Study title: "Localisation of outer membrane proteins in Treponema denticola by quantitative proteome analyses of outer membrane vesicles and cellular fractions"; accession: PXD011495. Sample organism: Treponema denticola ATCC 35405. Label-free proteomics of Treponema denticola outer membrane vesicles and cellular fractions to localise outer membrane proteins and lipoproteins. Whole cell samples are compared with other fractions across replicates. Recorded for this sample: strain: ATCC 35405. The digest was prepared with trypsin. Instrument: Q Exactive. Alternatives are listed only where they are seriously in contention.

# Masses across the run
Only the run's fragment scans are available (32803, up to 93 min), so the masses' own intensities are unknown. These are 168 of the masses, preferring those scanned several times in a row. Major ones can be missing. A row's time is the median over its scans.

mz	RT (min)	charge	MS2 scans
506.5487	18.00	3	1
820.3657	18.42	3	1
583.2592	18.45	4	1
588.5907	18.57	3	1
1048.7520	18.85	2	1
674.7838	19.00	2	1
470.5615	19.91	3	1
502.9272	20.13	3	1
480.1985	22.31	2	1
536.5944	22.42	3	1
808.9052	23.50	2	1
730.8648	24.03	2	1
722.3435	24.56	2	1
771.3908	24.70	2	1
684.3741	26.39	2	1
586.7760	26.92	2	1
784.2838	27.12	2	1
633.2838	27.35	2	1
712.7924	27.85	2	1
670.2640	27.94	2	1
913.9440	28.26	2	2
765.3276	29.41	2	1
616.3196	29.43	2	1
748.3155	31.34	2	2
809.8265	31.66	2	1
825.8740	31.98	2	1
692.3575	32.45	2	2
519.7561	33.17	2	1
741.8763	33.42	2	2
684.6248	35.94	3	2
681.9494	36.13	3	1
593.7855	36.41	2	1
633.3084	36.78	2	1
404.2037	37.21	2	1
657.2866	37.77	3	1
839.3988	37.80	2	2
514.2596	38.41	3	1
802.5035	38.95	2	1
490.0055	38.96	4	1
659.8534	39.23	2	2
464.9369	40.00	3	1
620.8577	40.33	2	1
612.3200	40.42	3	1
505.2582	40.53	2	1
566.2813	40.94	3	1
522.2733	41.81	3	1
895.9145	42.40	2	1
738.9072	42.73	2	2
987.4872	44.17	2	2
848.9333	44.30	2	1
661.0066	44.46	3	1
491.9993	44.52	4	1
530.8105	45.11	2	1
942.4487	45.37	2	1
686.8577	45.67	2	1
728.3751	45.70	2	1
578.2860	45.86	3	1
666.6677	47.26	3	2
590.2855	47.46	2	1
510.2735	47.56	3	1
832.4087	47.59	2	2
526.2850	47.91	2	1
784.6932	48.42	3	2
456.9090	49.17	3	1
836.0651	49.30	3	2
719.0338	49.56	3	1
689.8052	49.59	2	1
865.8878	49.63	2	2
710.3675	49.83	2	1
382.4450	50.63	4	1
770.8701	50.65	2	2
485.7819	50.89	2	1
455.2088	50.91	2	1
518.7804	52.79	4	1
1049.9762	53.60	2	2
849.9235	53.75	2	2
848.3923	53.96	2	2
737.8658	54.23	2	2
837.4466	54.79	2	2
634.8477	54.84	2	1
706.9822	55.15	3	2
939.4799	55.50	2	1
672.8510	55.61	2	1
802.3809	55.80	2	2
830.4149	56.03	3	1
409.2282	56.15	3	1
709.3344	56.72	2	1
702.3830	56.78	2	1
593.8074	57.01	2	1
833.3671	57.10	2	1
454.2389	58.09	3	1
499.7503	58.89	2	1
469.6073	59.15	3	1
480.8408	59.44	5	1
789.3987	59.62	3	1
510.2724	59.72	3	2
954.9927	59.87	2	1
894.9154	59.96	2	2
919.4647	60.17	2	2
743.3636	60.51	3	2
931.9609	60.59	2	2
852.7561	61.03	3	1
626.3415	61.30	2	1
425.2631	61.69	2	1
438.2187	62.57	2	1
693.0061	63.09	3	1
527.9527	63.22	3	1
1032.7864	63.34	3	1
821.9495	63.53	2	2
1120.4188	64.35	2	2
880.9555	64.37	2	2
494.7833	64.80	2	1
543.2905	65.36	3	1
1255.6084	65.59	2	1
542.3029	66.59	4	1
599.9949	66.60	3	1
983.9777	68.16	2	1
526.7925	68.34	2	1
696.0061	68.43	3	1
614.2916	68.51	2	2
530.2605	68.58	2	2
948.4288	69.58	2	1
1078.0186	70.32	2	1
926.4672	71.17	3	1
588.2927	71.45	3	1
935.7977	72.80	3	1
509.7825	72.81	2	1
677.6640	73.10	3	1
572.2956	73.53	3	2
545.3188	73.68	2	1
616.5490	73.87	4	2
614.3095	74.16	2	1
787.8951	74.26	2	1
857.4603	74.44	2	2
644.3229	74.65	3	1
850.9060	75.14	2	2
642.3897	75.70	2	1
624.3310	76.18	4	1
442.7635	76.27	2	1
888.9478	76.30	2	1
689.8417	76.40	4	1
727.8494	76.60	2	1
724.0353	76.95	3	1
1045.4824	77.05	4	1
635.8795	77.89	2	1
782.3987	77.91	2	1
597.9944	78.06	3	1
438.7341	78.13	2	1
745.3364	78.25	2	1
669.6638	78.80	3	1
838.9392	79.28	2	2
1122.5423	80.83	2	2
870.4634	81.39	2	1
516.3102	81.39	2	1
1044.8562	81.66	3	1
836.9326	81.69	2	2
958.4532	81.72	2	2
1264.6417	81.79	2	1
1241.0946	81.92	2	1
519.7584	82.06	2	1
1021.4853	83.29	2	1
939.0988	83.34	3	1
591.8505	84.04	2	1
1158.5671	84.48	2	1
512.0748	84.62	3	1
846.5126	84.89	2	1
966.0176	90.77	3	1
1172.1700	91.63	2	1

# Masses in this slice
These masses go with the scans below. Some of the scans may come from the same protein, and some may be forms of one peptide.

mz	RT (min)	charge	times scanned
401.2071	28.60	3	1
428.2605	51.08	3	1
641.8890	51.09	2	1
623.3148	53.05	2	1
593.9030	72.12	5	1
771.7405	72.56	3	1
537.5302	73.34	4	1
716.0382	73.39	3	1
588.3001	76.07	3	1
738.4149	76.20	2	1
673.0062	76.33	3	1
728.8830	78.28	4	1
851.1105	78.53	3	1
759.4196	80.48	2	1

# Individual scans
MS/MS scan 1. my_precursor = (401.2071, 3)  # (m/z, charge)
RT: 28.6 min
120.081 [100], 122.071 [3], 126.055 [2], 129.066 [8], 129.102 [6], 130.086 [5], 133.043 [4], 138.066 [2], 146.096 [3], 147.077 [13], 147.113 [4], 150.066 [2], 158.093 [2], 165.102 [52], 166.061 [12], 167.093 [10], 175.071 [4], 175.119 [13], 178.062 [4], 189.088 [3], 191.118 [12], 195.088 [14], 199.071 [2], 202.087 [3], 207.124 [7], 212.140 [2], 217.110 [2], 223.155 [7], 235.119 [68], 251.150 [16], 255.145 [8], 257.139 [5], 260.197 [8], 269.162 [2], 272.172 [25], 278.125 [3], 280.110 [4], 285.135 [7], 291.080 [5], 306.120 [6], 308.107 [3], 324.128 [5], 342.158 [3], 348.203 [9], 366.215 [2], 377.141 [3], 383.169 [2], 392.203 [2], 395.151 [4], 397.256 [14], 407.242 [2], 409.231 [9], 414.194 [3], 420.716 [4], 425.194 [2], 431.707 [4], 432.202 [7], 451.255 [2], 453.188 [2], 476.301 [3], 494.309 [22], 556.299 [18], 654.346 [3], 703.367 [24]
Putative peptide: no confident match

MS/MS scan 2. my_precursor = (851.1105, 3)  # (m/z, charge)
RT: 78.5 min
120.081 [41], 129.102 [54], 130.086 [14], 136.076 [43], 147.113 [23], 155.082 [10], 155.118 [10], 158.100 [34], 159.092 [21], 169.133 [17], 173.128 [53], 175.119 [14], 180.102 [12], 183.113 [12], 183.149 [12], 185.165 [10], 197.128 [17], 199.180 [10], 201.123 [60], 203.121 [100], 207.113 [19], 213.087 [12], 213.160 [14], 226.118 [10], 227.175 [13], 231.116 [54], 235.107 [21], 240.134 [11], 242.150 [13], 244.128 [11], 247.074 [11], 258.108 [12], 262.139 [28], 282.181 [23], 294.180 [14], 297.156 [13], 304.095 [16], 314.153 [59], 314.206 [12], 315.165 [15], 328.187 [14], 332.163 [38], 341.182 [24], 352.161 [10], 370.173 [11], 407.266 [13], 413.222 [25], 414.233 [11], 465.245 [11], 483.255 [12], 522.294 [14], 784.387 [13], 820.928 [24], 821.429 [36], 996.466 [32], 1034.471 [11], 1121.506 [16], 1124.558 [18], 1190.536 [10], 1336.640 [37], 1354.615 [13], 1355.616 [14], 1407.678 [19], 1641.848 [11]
Putative peptide: MVTVLSVGGSIVAPDKPDFDFLDK as its M+1 isotope
Assignment confidence: 0.90
Protein: Uridylate kinase (TDE_2085, Q73KY2)
Fragment ions: y1 = 147.113; y2 = 262.139; y4 = 522.294; y6 = 784.387; y8 = 996.466; y9 = 1124.558; y11 = 1336.640; y12 = 1407.678; b2 = 231.116; b3 = 332.163; y1-H2O = 129.102; y1-NH3 = 130.086; y2-H2O = 244.128; b3-H2O = 314.153; b4-H2O = 413.222; a2 = 203.121; int(TVL) = 314.206; int(GGSI) = 315.165; int(PDK) = 341.182; imm(F) = 120.081

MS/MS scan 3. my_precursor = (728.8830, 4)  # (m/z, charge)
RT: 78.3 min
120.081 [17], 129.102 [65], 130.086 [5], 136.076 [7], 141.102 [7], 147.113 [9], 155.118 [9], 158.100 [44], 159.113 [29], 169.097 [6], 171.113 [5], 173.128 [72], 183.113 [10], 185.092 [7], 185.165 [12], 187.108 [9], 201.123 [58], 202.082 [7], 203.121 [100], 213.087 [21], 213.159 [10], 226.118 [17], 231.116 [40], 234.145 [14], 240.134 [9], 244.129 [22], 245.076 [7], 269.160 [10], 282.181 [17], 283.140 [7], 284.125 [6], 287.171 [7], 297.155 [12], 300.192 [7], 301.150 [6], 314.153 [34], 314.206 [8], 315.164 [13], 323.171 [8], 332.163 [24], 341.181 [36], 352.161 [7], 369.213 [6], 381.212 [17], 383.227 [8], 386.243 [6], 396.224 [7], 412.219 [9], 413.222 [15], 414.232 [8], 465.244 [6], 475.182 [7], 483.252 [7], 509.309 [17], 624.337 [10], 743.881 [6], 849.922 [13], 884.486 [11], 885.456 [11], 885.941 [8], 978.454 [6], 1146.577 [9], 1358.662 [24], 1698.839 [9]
Putative peptide: MVTVLSVGGSIVAPDKPDFDFLDKFSK
Assignment confidence: 0.99
Protein: Uridylate kinase (TDE_2085, Q73KY2)
Fragment ions: y1 = 147.113; y2 = 234.145; y3 = 381.212; y4 = 509.309; y5 = 624.337; y6++ = 369.213; y7 = 884.486; y9 = 1146.577; y11 = 1358.662; y12++ = 743.881; y14 = 1698.839; y14++ = 849.922; b2 = 231.116; b3 = 332.163; y1-H2O = 129.102; y1-NH3 = 130.086; b3-H2O = 314.153; b4-H2O = 413.222; a2 = 203.121; int(GGS) = 202.082; int(SVG-H2O) = 226.118; int(SVG) = 244.129; int(VTV-H2O) = 282.181; int(APD) = 284.125; int(VTV) = 300.192; int(SVGG) = 301.150; int(TVL) = 314.206; int(GGSI) = 315.164; int(PDK) = 341.181; int(APDK) = 412.219; int(PDFD) = 475.182; imm(F) = 120.081

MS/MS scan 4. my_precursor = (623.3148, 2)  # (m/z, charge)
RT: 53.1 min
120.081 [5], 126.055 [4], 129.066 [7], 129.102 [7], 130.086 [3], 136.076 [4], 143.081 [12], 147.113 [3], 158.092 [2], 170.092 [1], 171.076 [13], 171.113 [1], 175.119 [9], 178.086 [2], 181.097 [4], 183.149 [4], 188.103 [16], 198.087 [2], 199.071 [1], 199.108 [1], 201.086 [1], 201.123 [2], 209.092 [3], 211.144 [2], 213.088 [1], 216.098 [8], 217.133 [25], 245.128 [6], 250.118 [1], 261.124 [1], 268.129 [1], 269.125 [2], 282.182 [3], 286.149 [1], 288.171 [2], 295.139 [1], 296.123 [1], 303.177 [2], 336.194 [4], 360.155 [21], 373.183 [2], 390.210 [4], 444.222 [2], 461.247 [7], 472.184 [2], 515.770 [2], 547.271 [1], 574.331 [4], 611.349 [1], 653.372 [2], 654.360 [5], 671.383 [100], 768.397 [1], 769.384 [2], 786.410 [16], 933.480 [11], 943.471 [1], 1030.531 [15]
Putative peptide: NTPFDPIASQR
Assignment confidence: 0.99
Protein: Uridylate kinase (TDE_2085, Q73KY2)
Fragment ions: y1 = 175.119; y2 = 303.177; y3 = 390.210; y4 = 461.247; y5 = 574.331; y6 = 671.383; y6++ = 336.194; y7 = 786.410; y8 = 933.480; y9 = 1030.531; y9++ = 515.770; b2 = 216.098; y1-NH3 = 158.092; y2-NH3 = 286.149; y3-NH3 = 373.183; y4-NH3 = 444.222; y6-H2O = 653.372; y6-NH3 = 654.360; y7-H2O = 768.397; y7-NH3 = 769.384; b2-H2O = 198.087; b2-NH3 = 199.071; b3-H2O = 295.139; b3-NH3 = 296.123; a2 = 188.103; int(TP-CO) = 171.113; int(TP-H2O) = 181.097; int(PI-CO) = 183.149; int(TP) = 199.108; int(PI) = 211.144; int(DP) = 213.088; int(PF-CO) = 217.133; int(PF) = 245.128; int(PIA) = 282.182; int(PFD) = 360.155; imm(F) = 120.081

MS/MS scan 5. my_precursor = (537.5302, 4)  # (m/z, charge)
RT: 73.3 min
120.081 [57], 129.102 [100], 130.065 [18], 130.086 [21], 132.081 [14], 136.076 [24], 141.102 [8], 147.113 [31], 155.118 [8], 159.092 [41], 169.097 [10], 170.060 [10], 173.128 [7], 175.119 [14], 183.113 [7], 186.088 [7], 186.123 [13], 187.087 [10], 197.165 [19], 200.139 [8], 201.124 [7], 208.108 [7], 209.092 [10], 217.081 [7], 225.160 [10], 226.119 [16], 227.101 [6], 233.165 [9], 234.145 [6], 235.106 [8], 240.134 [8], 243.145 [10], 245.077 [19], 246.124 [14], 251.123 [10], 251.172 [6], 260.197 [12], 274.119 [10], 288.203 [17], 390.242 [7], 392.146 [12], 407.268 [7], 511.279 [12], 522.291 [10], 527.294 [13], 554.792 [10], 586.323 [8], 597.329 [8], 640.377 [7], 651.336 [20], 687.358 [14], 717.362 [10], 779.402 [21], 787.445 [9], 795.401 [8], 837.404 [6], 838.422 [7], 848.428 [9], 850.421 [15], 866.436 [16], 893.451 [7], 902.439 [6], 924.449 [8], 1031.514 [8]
Putative peptide: KNPEARPIDSISWEDFIK as its M+2 isotope
Assignment confidence: 0.99
Protein: Uridylate kinase (TDE_2085, Q73KY2)
Fragment ions: y1 = 147.113; y2 = 260.197; y3 = 407.268; y4 = 522.291; y5 = 651.336; y6 = 837.404; y7 = 924.449; b2 = 243.145; b9++ = 511.279; b10++ = 554.792; y1-H2O = 129.102; y1-NH3 = 130.086; y3-NH3 = 390.242; b2-NH3 = 226.119; int(EDF) = 392.146; imm(F) = 120.081; imm(W) = 159.092

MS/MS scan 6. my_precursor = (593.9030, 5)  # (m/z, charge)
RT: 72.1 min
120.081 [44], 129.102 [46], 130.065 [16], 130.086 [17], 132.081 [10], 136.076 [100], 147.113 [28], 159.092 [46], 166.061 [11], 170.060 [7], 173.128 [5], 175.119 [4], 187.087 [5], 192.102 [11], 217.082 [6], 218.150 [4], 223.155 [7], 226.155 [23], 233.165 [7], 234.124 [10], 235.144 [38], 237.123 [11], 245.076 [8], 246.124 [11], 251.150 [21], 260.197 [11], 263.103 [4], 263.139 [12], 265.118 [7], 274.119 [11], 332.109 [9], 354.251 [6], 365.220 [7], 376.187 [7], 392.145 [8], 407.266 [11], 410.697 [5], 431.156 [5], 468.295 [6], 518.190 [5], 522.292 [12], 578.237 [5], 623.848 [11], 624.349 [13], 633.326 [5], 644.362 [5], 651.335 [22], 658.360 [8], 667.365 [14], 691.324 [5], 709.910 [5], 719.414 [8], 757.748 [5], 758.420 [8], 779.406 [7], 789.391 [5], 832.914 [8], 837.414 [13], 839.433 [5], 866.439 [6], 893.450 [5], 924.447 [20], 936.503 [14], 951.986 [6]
Putative peptide: VYTDDPKKNPEARPIDSISWEDFIK as its M+2 isotope
Assignment confidence: 0.90
Protein: Uridylate kinase (TDE_2085, Q73KY2)
Fragment ions: y1 = 147.113; y2 = 260.197; y3 = 407.266; y4 = 522.292; y5 = 651.335; y6 = 837.414; y7 = 924.447; y16++ = 951.986; b2 = 263.139; y1-H2O = 129.102; y1-NH3 = 130.086; y5-H2O = 633.326; y6-NH3++ = 410.697; a2 = 235.144; int(TD) = 217.082; int(PK) = 226.155; int(YT-CO) = 237.123; int(ED) = 245.076; int(SW-CO) = 246.124; int(DF) = 263.103; int(YT) = 265.118; int(SW) = 274.119; int(TDD) = 332.109; int(PKK) = 354.251; int(DFI) = 376.187; int(EDF) = 392.145; int(WED) = 431.156; int(PKKN) = 468.295; int(SWED) = 518.190; imm(F) = 120.081; imm(Y) = 136.076; imm(W) = 159.092

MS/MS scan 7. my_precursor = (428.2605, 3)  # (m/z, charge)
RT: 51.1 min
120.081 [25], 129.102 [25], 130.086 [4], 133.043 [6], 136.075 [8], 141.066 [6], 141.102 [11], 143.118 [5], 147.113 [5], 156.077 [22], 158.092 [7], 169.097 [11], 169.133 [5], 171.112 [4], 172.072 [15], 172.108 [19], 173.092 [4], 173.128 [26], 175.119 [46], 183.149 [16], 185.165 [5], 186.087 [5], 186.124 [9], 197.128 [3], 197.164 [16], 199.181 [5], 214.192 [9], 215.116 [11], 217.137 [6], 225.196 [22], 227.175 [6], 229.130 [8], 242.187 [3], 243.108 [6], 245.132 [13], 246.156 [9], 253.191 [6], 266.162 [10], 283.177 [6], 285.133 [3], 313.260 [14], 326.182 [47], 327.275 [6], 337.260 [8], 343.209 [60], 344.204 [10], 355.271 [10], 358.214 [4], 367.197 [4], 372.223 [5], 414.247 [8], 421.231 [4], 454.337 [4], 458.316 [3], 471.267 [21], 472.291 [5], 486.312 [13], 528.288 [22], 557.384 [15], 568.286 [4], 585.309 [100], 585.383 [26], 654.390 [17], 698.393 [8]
Putative peptide: KIIMVIGGGAPAR
Assignment confidence: 0.99
Protein: Uridylate kinase (TDE_2085, Q73KY2)
Fragment ions: y1 = 175.119; y2 = 246.156; y3 = 343.209; y3++ = 172.108; y4 = 414.247; y5 = 471.267; y6 = 528.288; y7 = 585.309; y8 = 698.393; b2 = 242.187; b3 = 355.271; b4 = 486.312; b5 = 585.383; y1-NH3 = 158.092; y2-NH3 = 229.130; y3-NH3 = 326.182; y7-NH3 = 568.286; b3-H2O = 337.260; b3-H2O++ = 169.133; a2 = 214.192; a3 = 327.275; a4 = 458.316; a5 = 557.384; int(AP-CO) = 141.102; int(IG-CO) = 143.118; int(AP) = 169.097; int(IG) = 171.112; int(GGG) = 172.072; int(GGA) = 186.087; int(II-CO) = 199.181; int(IM-CO) = 217.137; int(II) = 227.175; int(GGGA) = 243.108; int(IM) = 245.132; int(IIM) = 358.214

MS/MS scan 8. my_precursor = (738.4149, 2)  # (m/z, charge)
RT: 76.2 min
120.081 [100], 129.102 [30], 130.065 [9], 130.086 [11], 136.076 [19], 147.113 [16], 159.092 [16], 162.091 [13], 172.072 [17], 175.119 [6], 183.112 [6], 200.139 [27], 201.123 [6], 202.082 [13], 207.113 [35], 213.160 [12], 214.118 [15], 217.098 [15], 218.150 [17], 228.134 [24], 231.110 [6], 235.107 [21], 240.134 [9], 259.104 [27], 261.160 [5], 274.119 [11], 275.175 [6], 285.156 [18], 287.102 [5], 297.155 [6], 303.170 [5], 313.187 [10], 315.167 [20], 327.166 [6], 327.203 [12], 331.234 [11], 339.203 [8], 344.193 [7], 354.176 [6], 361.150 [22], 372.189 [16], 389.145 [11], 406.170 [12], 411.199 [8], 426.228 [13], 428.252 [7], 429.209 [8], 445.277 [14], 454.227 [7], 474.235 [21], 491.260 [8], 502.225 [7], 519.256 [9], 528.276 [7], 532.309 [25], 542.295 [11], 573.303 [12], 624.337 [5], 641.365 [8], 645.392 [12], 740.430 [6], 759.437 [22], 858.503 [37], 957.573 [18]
Putative peptide: FSGNLVVNLSNIAK
Assignment confidence: 0.99
Protein: Uridylate kinase (TDE_2085, Q73KY2)
Fragment ions: y1 = 147.113; y2 = 218.150; y3 = 331.234; y4 = 445.277; y5 = 532.309; y6 = 645.392; y7 = 759.437; y8 = 858.503; y9 = 957.573; b2 = 235.107; b4 = 406.170; b5 = 519.256; y1-H2O = 129.102; y1-NH3 = 130.086; y2-H2O = 200.139; y2-NH3 = 201.123; y4-NH3 = 428.252; b2-H2O = 217.098; b3-H2O = 274.119; b4-NH3 = 389.145; b5-NH3 = 502.225; a2 = 207.113; a5 = 491.260; int(GN) = 172.072; int(SN) = 202.082; int(LV) = 213.160; int(VN) = 214.118; int(NL) = 228.134; int(SGN) = 259.104; int(GNL) = 285.156; int(NLS-H2O) = 297.155; int(VVN) = 313.187; int(NLS) = 315.167; int(NLV) = 327.203; int(SGNL) = 372.189; int(NLSN) = 429.209; imm(F) = 120.081

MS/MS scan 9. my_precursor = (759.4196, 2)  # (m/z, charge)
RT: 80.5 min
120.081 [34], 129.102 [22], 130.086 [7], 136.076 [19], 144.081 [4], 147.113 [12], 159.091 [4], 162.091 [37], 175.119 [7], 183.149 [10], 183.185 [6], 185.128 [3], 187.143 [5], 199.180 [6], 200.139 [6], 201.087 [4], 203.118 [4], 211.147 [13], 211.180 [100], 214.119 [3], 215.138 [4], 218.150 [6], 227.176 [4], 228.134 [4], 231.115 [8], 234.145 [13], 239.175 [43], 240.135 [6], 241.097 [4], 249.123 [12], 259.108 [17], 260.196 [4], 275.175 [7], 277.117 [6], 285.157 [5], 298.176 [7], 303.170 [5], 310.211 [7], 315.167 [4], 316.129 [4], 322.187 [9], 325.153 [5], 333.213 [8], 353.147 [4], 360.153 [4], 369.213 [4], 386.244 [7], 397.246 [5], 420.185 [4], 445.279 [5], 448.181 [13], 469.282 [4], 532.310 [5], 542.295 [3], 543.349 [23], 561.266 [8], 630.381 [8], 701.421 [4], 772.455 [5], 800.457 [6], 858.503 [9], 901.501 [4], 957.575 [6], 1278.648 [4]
Compared with scan 8, this peptide measures about 42.01 Da heavier. Shared peaks include that scan's y1, y2, y4, y5, y8 and y9. Shifted by that mass: that scan's b2 to 277.117, b4 to 448.181, b5 to 561.266.
Putative peptide: [Acetyl]-FSGNLVVNLSNIAK
Assignment confidence: 0.90
Protein: Uridylate kinase (TDE_2085, Q73KY2)
Fragment ions: y1 = 147.113; y2 = 218.150; y4 = 445.279; y5 = 532.310; y8 = 858.503; y9 = 957.575; b2 = 277.117; b4 = 448.181; b5 = 561.266; y1-H2O = 129.102; y1-NH3 = 130.086; y2-H2O = 200.139; b2-H2O = 259.108; b3-H2O = 316.129; a1 = 162.091; a2 = 249.123; a4 = 420.185; int(GNL) = 285.157; int(NLS) = 315.167; imm(F) = 120.081

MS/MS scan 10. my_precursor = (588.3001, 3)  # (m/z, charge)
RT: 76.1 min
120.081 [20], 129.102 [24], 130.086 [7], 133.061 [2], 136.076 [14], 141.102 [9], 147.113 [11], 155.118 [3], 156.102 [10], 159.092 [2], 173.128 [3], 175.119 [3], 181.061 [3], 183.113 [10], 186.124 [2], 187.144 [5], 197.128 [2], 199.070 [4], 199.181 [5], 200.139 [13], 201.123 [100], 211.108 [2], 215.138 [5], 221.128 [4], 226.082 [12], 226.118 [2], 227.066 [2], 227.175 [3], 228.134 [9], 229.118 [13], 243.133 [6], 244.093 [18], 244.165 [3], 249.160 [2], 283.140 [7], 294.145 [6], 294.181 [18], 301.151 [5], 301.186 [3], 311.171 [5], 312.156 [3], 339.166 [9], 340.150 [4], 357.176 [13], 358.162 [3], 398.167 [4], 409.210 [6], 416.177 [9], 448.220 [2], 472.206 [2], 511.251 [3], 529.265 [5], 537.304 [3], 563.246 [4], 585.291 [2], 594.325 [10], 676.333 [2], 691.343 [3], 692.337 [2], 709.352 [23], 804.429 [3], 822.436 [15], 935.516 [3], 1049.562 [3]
Putative peptide: DIENLENILN[Deamidated]GKDFK
Assignment confidence: 0.99
Protein: Uridylate kinase (TDE_2085, Q73KY2)
Fragment ions: y1 = 147.113; y2 = 294.181; y3 = 409.210; y4 = 537.304; y5 = 594.325; y6 = 709.352; y7 = 822.436; y8 = 935.516; y9 = 1049.562; b2 = 229.118; b3 = 358.162; b4 = 472.206; b5 = 585.291; y1-H2O = 129.102; y1-NH3 = 130.086; y6-H2O = 691.343; y7-H2O = 804.429; b2-H2O = 211.108; b3-H2O = 340.150; a2 = 201.123; int(GK) = 186.124; int(IL-CO) = 199.181; int(NL-CO) = 200.139; int(IE-CO) = 215.138; int(EN-H2O) = 226.082; int(IL) = 227.175; int(NL) = 228.134; int(IE) = 243.133; int(EN) = 244.093; int(N[Deamidated]GK) = 301.151; int(IEN-H2O) = 339.166; int(IEN) = 357.176; int(N[Deamidated]GKD) = 416.177; int(GKDF) = 448.220; imm(F) = 120.081

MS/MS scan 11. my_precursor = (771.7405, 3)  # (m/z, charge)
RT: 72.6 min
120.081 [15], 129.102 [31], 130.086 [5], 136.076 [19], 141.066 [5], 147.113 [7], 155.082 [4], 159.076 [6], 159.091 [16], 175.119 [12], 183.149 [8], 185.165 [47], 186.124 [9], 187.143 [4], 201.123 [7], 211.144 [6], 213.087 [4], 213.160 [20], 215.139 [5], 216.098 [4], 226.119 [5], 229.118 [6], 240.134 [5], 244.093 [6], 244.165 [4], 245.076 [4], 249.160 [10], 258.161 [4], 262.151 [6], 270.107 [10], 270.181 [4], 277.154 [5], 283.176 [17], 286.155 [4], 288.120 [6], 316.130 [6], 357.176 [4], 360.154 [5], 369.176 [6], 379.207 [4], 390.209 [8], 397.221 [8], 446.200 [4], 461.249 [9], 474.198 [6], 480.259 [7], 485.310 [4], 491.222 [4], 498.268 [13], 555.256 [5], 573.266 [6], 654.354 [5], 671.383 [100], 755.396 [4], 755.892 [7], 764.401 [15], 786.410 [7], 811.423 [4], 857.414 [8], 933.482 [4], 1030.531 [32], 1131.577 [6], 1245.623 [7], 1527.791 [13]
Putative peptide: IVGTEWVPGKNTPFDPIASQR as its M+1 isotope
Assignment confidence: 0.99
Protein: Uridylate kinase (TDE_2085, Q73KY2)
Fragment ions: y1 = 175.119; y3 = 390.209; y4 = 461.249; y6 = 671.383; y7 = 786.410; y8 = 933.482; y9 = 1030.531; y10 = 1131.577; y11 = 1245.623; y14 = 1527.791; y14++ = 764.401; b2 = 213.160; b3 = 270.181; y2-NH3 = 286.155; y6-NH3 = 654.354; y14-NH3++ = 755.892; b14-NH3++ = 755.396; a2 = 185.165; int(GT-H2O) = 141.066; int(PG) = 155.082; int(GT) = 159.076; int(PI-CO) = 183.149; int(GK) = 186.124; int(PI) = 211.144; int(DP) = 213.087; int(NT) = 216.098; int(GTE-H2O) = 270.107; int(PGK) = 283.176; int(GTE) = 288.120; int(EW) = 316.130; int(PFD) = 360.154; int(PGKN) = 397.221; int(GTEW) = 474.198; int(PGKNT) = 498.268; imm(F) = 120.081; imm(W) = 159.091

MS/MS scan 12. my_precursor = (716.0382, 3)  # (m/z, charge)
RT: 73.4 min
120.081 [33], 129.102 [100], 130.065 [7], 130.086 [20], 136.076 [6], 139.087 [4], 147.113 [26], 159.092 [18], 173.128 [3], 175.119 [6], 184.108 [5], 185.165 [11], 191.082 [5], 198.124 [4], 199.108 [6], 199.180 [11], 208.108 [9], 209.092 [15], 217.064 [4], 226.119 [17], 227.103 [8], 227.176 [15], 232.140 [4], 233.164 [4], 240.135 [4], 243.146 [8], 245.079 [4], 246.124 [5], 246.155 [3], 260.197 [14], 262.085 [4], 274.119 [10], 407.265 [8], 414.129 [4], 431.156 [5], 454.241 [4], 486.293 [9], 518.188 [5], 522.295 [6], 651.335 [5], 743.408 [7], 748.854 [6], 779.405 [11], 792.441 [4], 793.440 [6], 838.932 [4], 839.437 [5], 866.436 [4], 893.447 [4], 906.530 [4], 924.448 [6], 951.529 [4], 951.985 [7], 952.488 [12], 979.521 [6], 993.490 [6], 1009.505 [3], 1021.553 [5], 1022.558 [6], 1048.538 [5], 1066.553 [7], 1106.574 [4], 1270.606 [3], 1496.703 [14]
Putative peptide: KNPEARPIDSISWEDFIK as its M+1 isotope
Assignment confidence: 0.99
Protein: Uridylate kinase (TDE_2085, Q73KY2)
Fragment ions: y1 = 147.113; y2 = 260.197; y3 = 407.265; y4 = 522.295; y5 = 651.335; y7 = 924.448; y14++ = 838.932; y16++ = 951.985; b2 = 243.146; b7 = 793.440; b9 = 1021.553; y1-H2O = 129.102; y1-NH3 = 130.086; b2-NH3 = 226.119; int(WED) = 431.156; int(PEAR) = 454.241; int(SWED) = 518.188; imm(F) = 120.081; imm(W) = 159.092; y14++ isotope = 839.437; y16++ isotope = 952.488; b9 isotope = 1022.558

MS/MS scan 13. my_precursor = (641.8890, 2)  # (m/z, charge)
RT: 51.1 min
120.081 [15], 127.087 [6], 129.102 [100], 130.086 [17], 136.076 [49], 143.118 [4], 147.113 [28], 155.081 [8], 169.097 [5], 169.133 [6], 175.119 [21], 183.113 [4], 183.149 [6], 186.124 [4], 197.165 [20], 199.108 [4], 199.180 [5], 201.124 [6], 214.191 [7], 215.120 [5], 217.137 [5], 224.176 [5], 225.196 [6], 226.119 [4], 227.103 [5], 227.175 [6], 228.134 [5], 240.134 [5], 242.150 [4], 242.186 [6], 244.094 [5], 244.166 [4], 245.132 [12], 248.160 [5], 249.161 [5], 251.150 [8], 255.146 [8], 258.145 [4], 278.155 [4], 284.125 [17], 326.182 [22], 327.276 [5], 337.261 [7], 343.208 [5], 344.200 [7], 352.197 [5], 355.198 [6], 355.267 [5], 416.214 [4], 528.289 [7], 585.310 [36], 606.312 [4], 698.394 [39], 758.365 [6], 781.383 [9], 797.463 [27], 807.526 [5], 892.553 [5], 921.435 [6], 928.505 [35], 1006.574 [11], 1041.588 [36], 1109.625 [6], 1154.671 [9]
Same neutral mass as scan 7, in a different charge state and at about the same time. Shared peaks include scan 7's b2, b3, y1, y3, y6, y7 and y8.
Putative peptide: KIIMVIGGGAPAR
Assignment confidence: 0.99
Protein: Uridylate kinase (TDE_2085, Q73KY2)
Fragment ions: y1 = 175.119; y3 = 343.208; y6 = 528.289; y7 = 585.310; y8 = 698.394; y9 = 797.463; y10 = 928.505; y11 = 1041.588; y12 = 1154.671; b2 = 242.186; b3 = 355.267; y3-NH3 = 326.182; b2-H2O = 224.176; b3-H2O = 337.261; a2 = 214.191; a3 = 327.276; int(GAP) = 226.119; int(IGG) = 228.134; int(APA) = 240.134; int(IMV) = 344.200

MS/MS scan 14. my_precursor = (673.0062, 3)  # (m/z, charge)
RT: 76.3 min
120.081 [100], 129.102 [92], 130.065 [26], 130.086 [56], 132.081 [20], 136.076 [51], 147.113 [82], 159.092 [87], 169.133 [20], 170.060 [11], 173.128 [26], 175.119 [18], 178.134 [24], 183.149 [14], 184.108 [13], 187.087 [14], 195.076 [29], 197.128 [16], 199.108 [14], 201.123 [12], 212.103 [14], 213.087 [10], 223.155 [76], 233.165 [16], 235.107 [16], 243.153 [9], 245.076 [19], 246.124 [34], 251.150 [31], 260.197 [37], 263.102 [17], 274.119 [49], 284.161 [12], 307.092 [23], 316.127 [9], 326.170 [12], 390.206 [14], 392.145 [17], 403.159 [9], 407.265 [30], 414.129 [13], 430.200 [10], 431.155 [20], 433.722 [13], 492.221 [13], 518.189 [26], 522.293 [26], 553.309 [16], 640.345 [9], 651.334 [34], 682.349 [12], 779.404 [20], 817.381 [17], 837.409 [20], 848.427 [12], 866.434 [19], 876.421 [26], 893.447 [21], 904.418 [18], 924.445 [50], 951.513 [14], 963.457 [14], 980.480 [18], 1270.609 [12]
Putative peptide: NPEARPIDSISWEDFIK
Assignment confidence: 0.99
Protein: Uridylate kinase (TDE_2085, Q73KY2)
Fragment ions: y1 = 147.113; y2 = 260.197; y3 = 407.265; y4 = 522.293; y5 = 651.334; y5++ = 326.170; y6 = 837.409; y7 = 924.445; b2 = 212.103; b8 = 893.447; b9 = 980.480; y1-H2O = 129.102; y1-NH3 = 130.086; b2-NH3 = 195.076; b8-NH3 = 876.421; b9-NH3 = 963.457; a2 = 184.108; int(SI-CO) = 173.128; int(SI) = 201.123; int(DF-CO) = 235.107; int(ED) = 245.076; int(SW-CO) = 246.124; int(DF) = 263.102; int(SW) = 274.119; int(WE) = 316.127; int(EDF) = 392.145; int(SWE) = 403.159; int(WED) = 431.155; int(SWED) = 518.189; imm(F) = 120.081; imm(W) = 159.092

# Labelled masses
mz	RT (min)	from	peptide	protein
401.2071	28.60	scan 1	not assigned	-
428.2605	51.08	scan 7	KIIMVIGGGAPAR	Uridylate kinase (Q73KY2)
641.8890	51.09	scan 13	KIIMVIGGGAPAR	Uridylate kinase (Q73KY2)
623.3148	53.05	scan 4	NTPFDPIASQR	Uridylate kinase (Q73KY2)
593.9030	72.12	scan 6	VYTDDPKKNPEARPIDSISWEDFIK as its M+2 isotope	Uridylate kinase (Q73KY2)
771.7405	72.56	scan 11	IVGTEWVPGKNTPFDPIASQR as its M+1 isotope	Uridylate kinase (Q73KY2)
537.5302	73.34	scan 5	KNPEARPIDSISWEDFIK as its M+2 isotope	Uridylate kinase (Q73KY2)
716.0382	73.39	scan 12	KNPEARPIDSISWEDFIK as its M+1 isotope	Uridylate kinase (Q73KY2)
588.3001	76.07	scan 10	DIENLENILN[Deamidated]GKDFK	Uridylate kinase (Q73KY2)
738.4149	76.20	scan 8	FSGNLVVNLSNIAK	Uridylate kinase (Q73KY2)
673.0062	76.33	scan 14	NPEARPIDSISWEDFIK	Uridylate kinase (Q73KY2)
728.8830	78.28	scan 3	MVTVLSVGGSIVAPDKPDFDFLDKFSK	Uridylate kinase (Q73KY2)
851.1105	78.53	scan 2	MVTVLSVGGSIVAPDKPDFDFLDK as its M+1 isotope	Uridylate kinase (Q73KY2)
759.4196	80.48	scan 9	[Acetyl]-FSGNLVVNLSNIAK	Uridylate kinase (Q73KY2)

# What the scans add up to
- Scans 2, 3, 4, 5, 6, 7, 8, 9, 10, 11, 12, 13 and 14: 10 peptides of Uridylate kinase (TDE_2085, Q73KY2). These scans cover residues 1-27, 40-52, 138-197 and 212-226 of its 231 residues.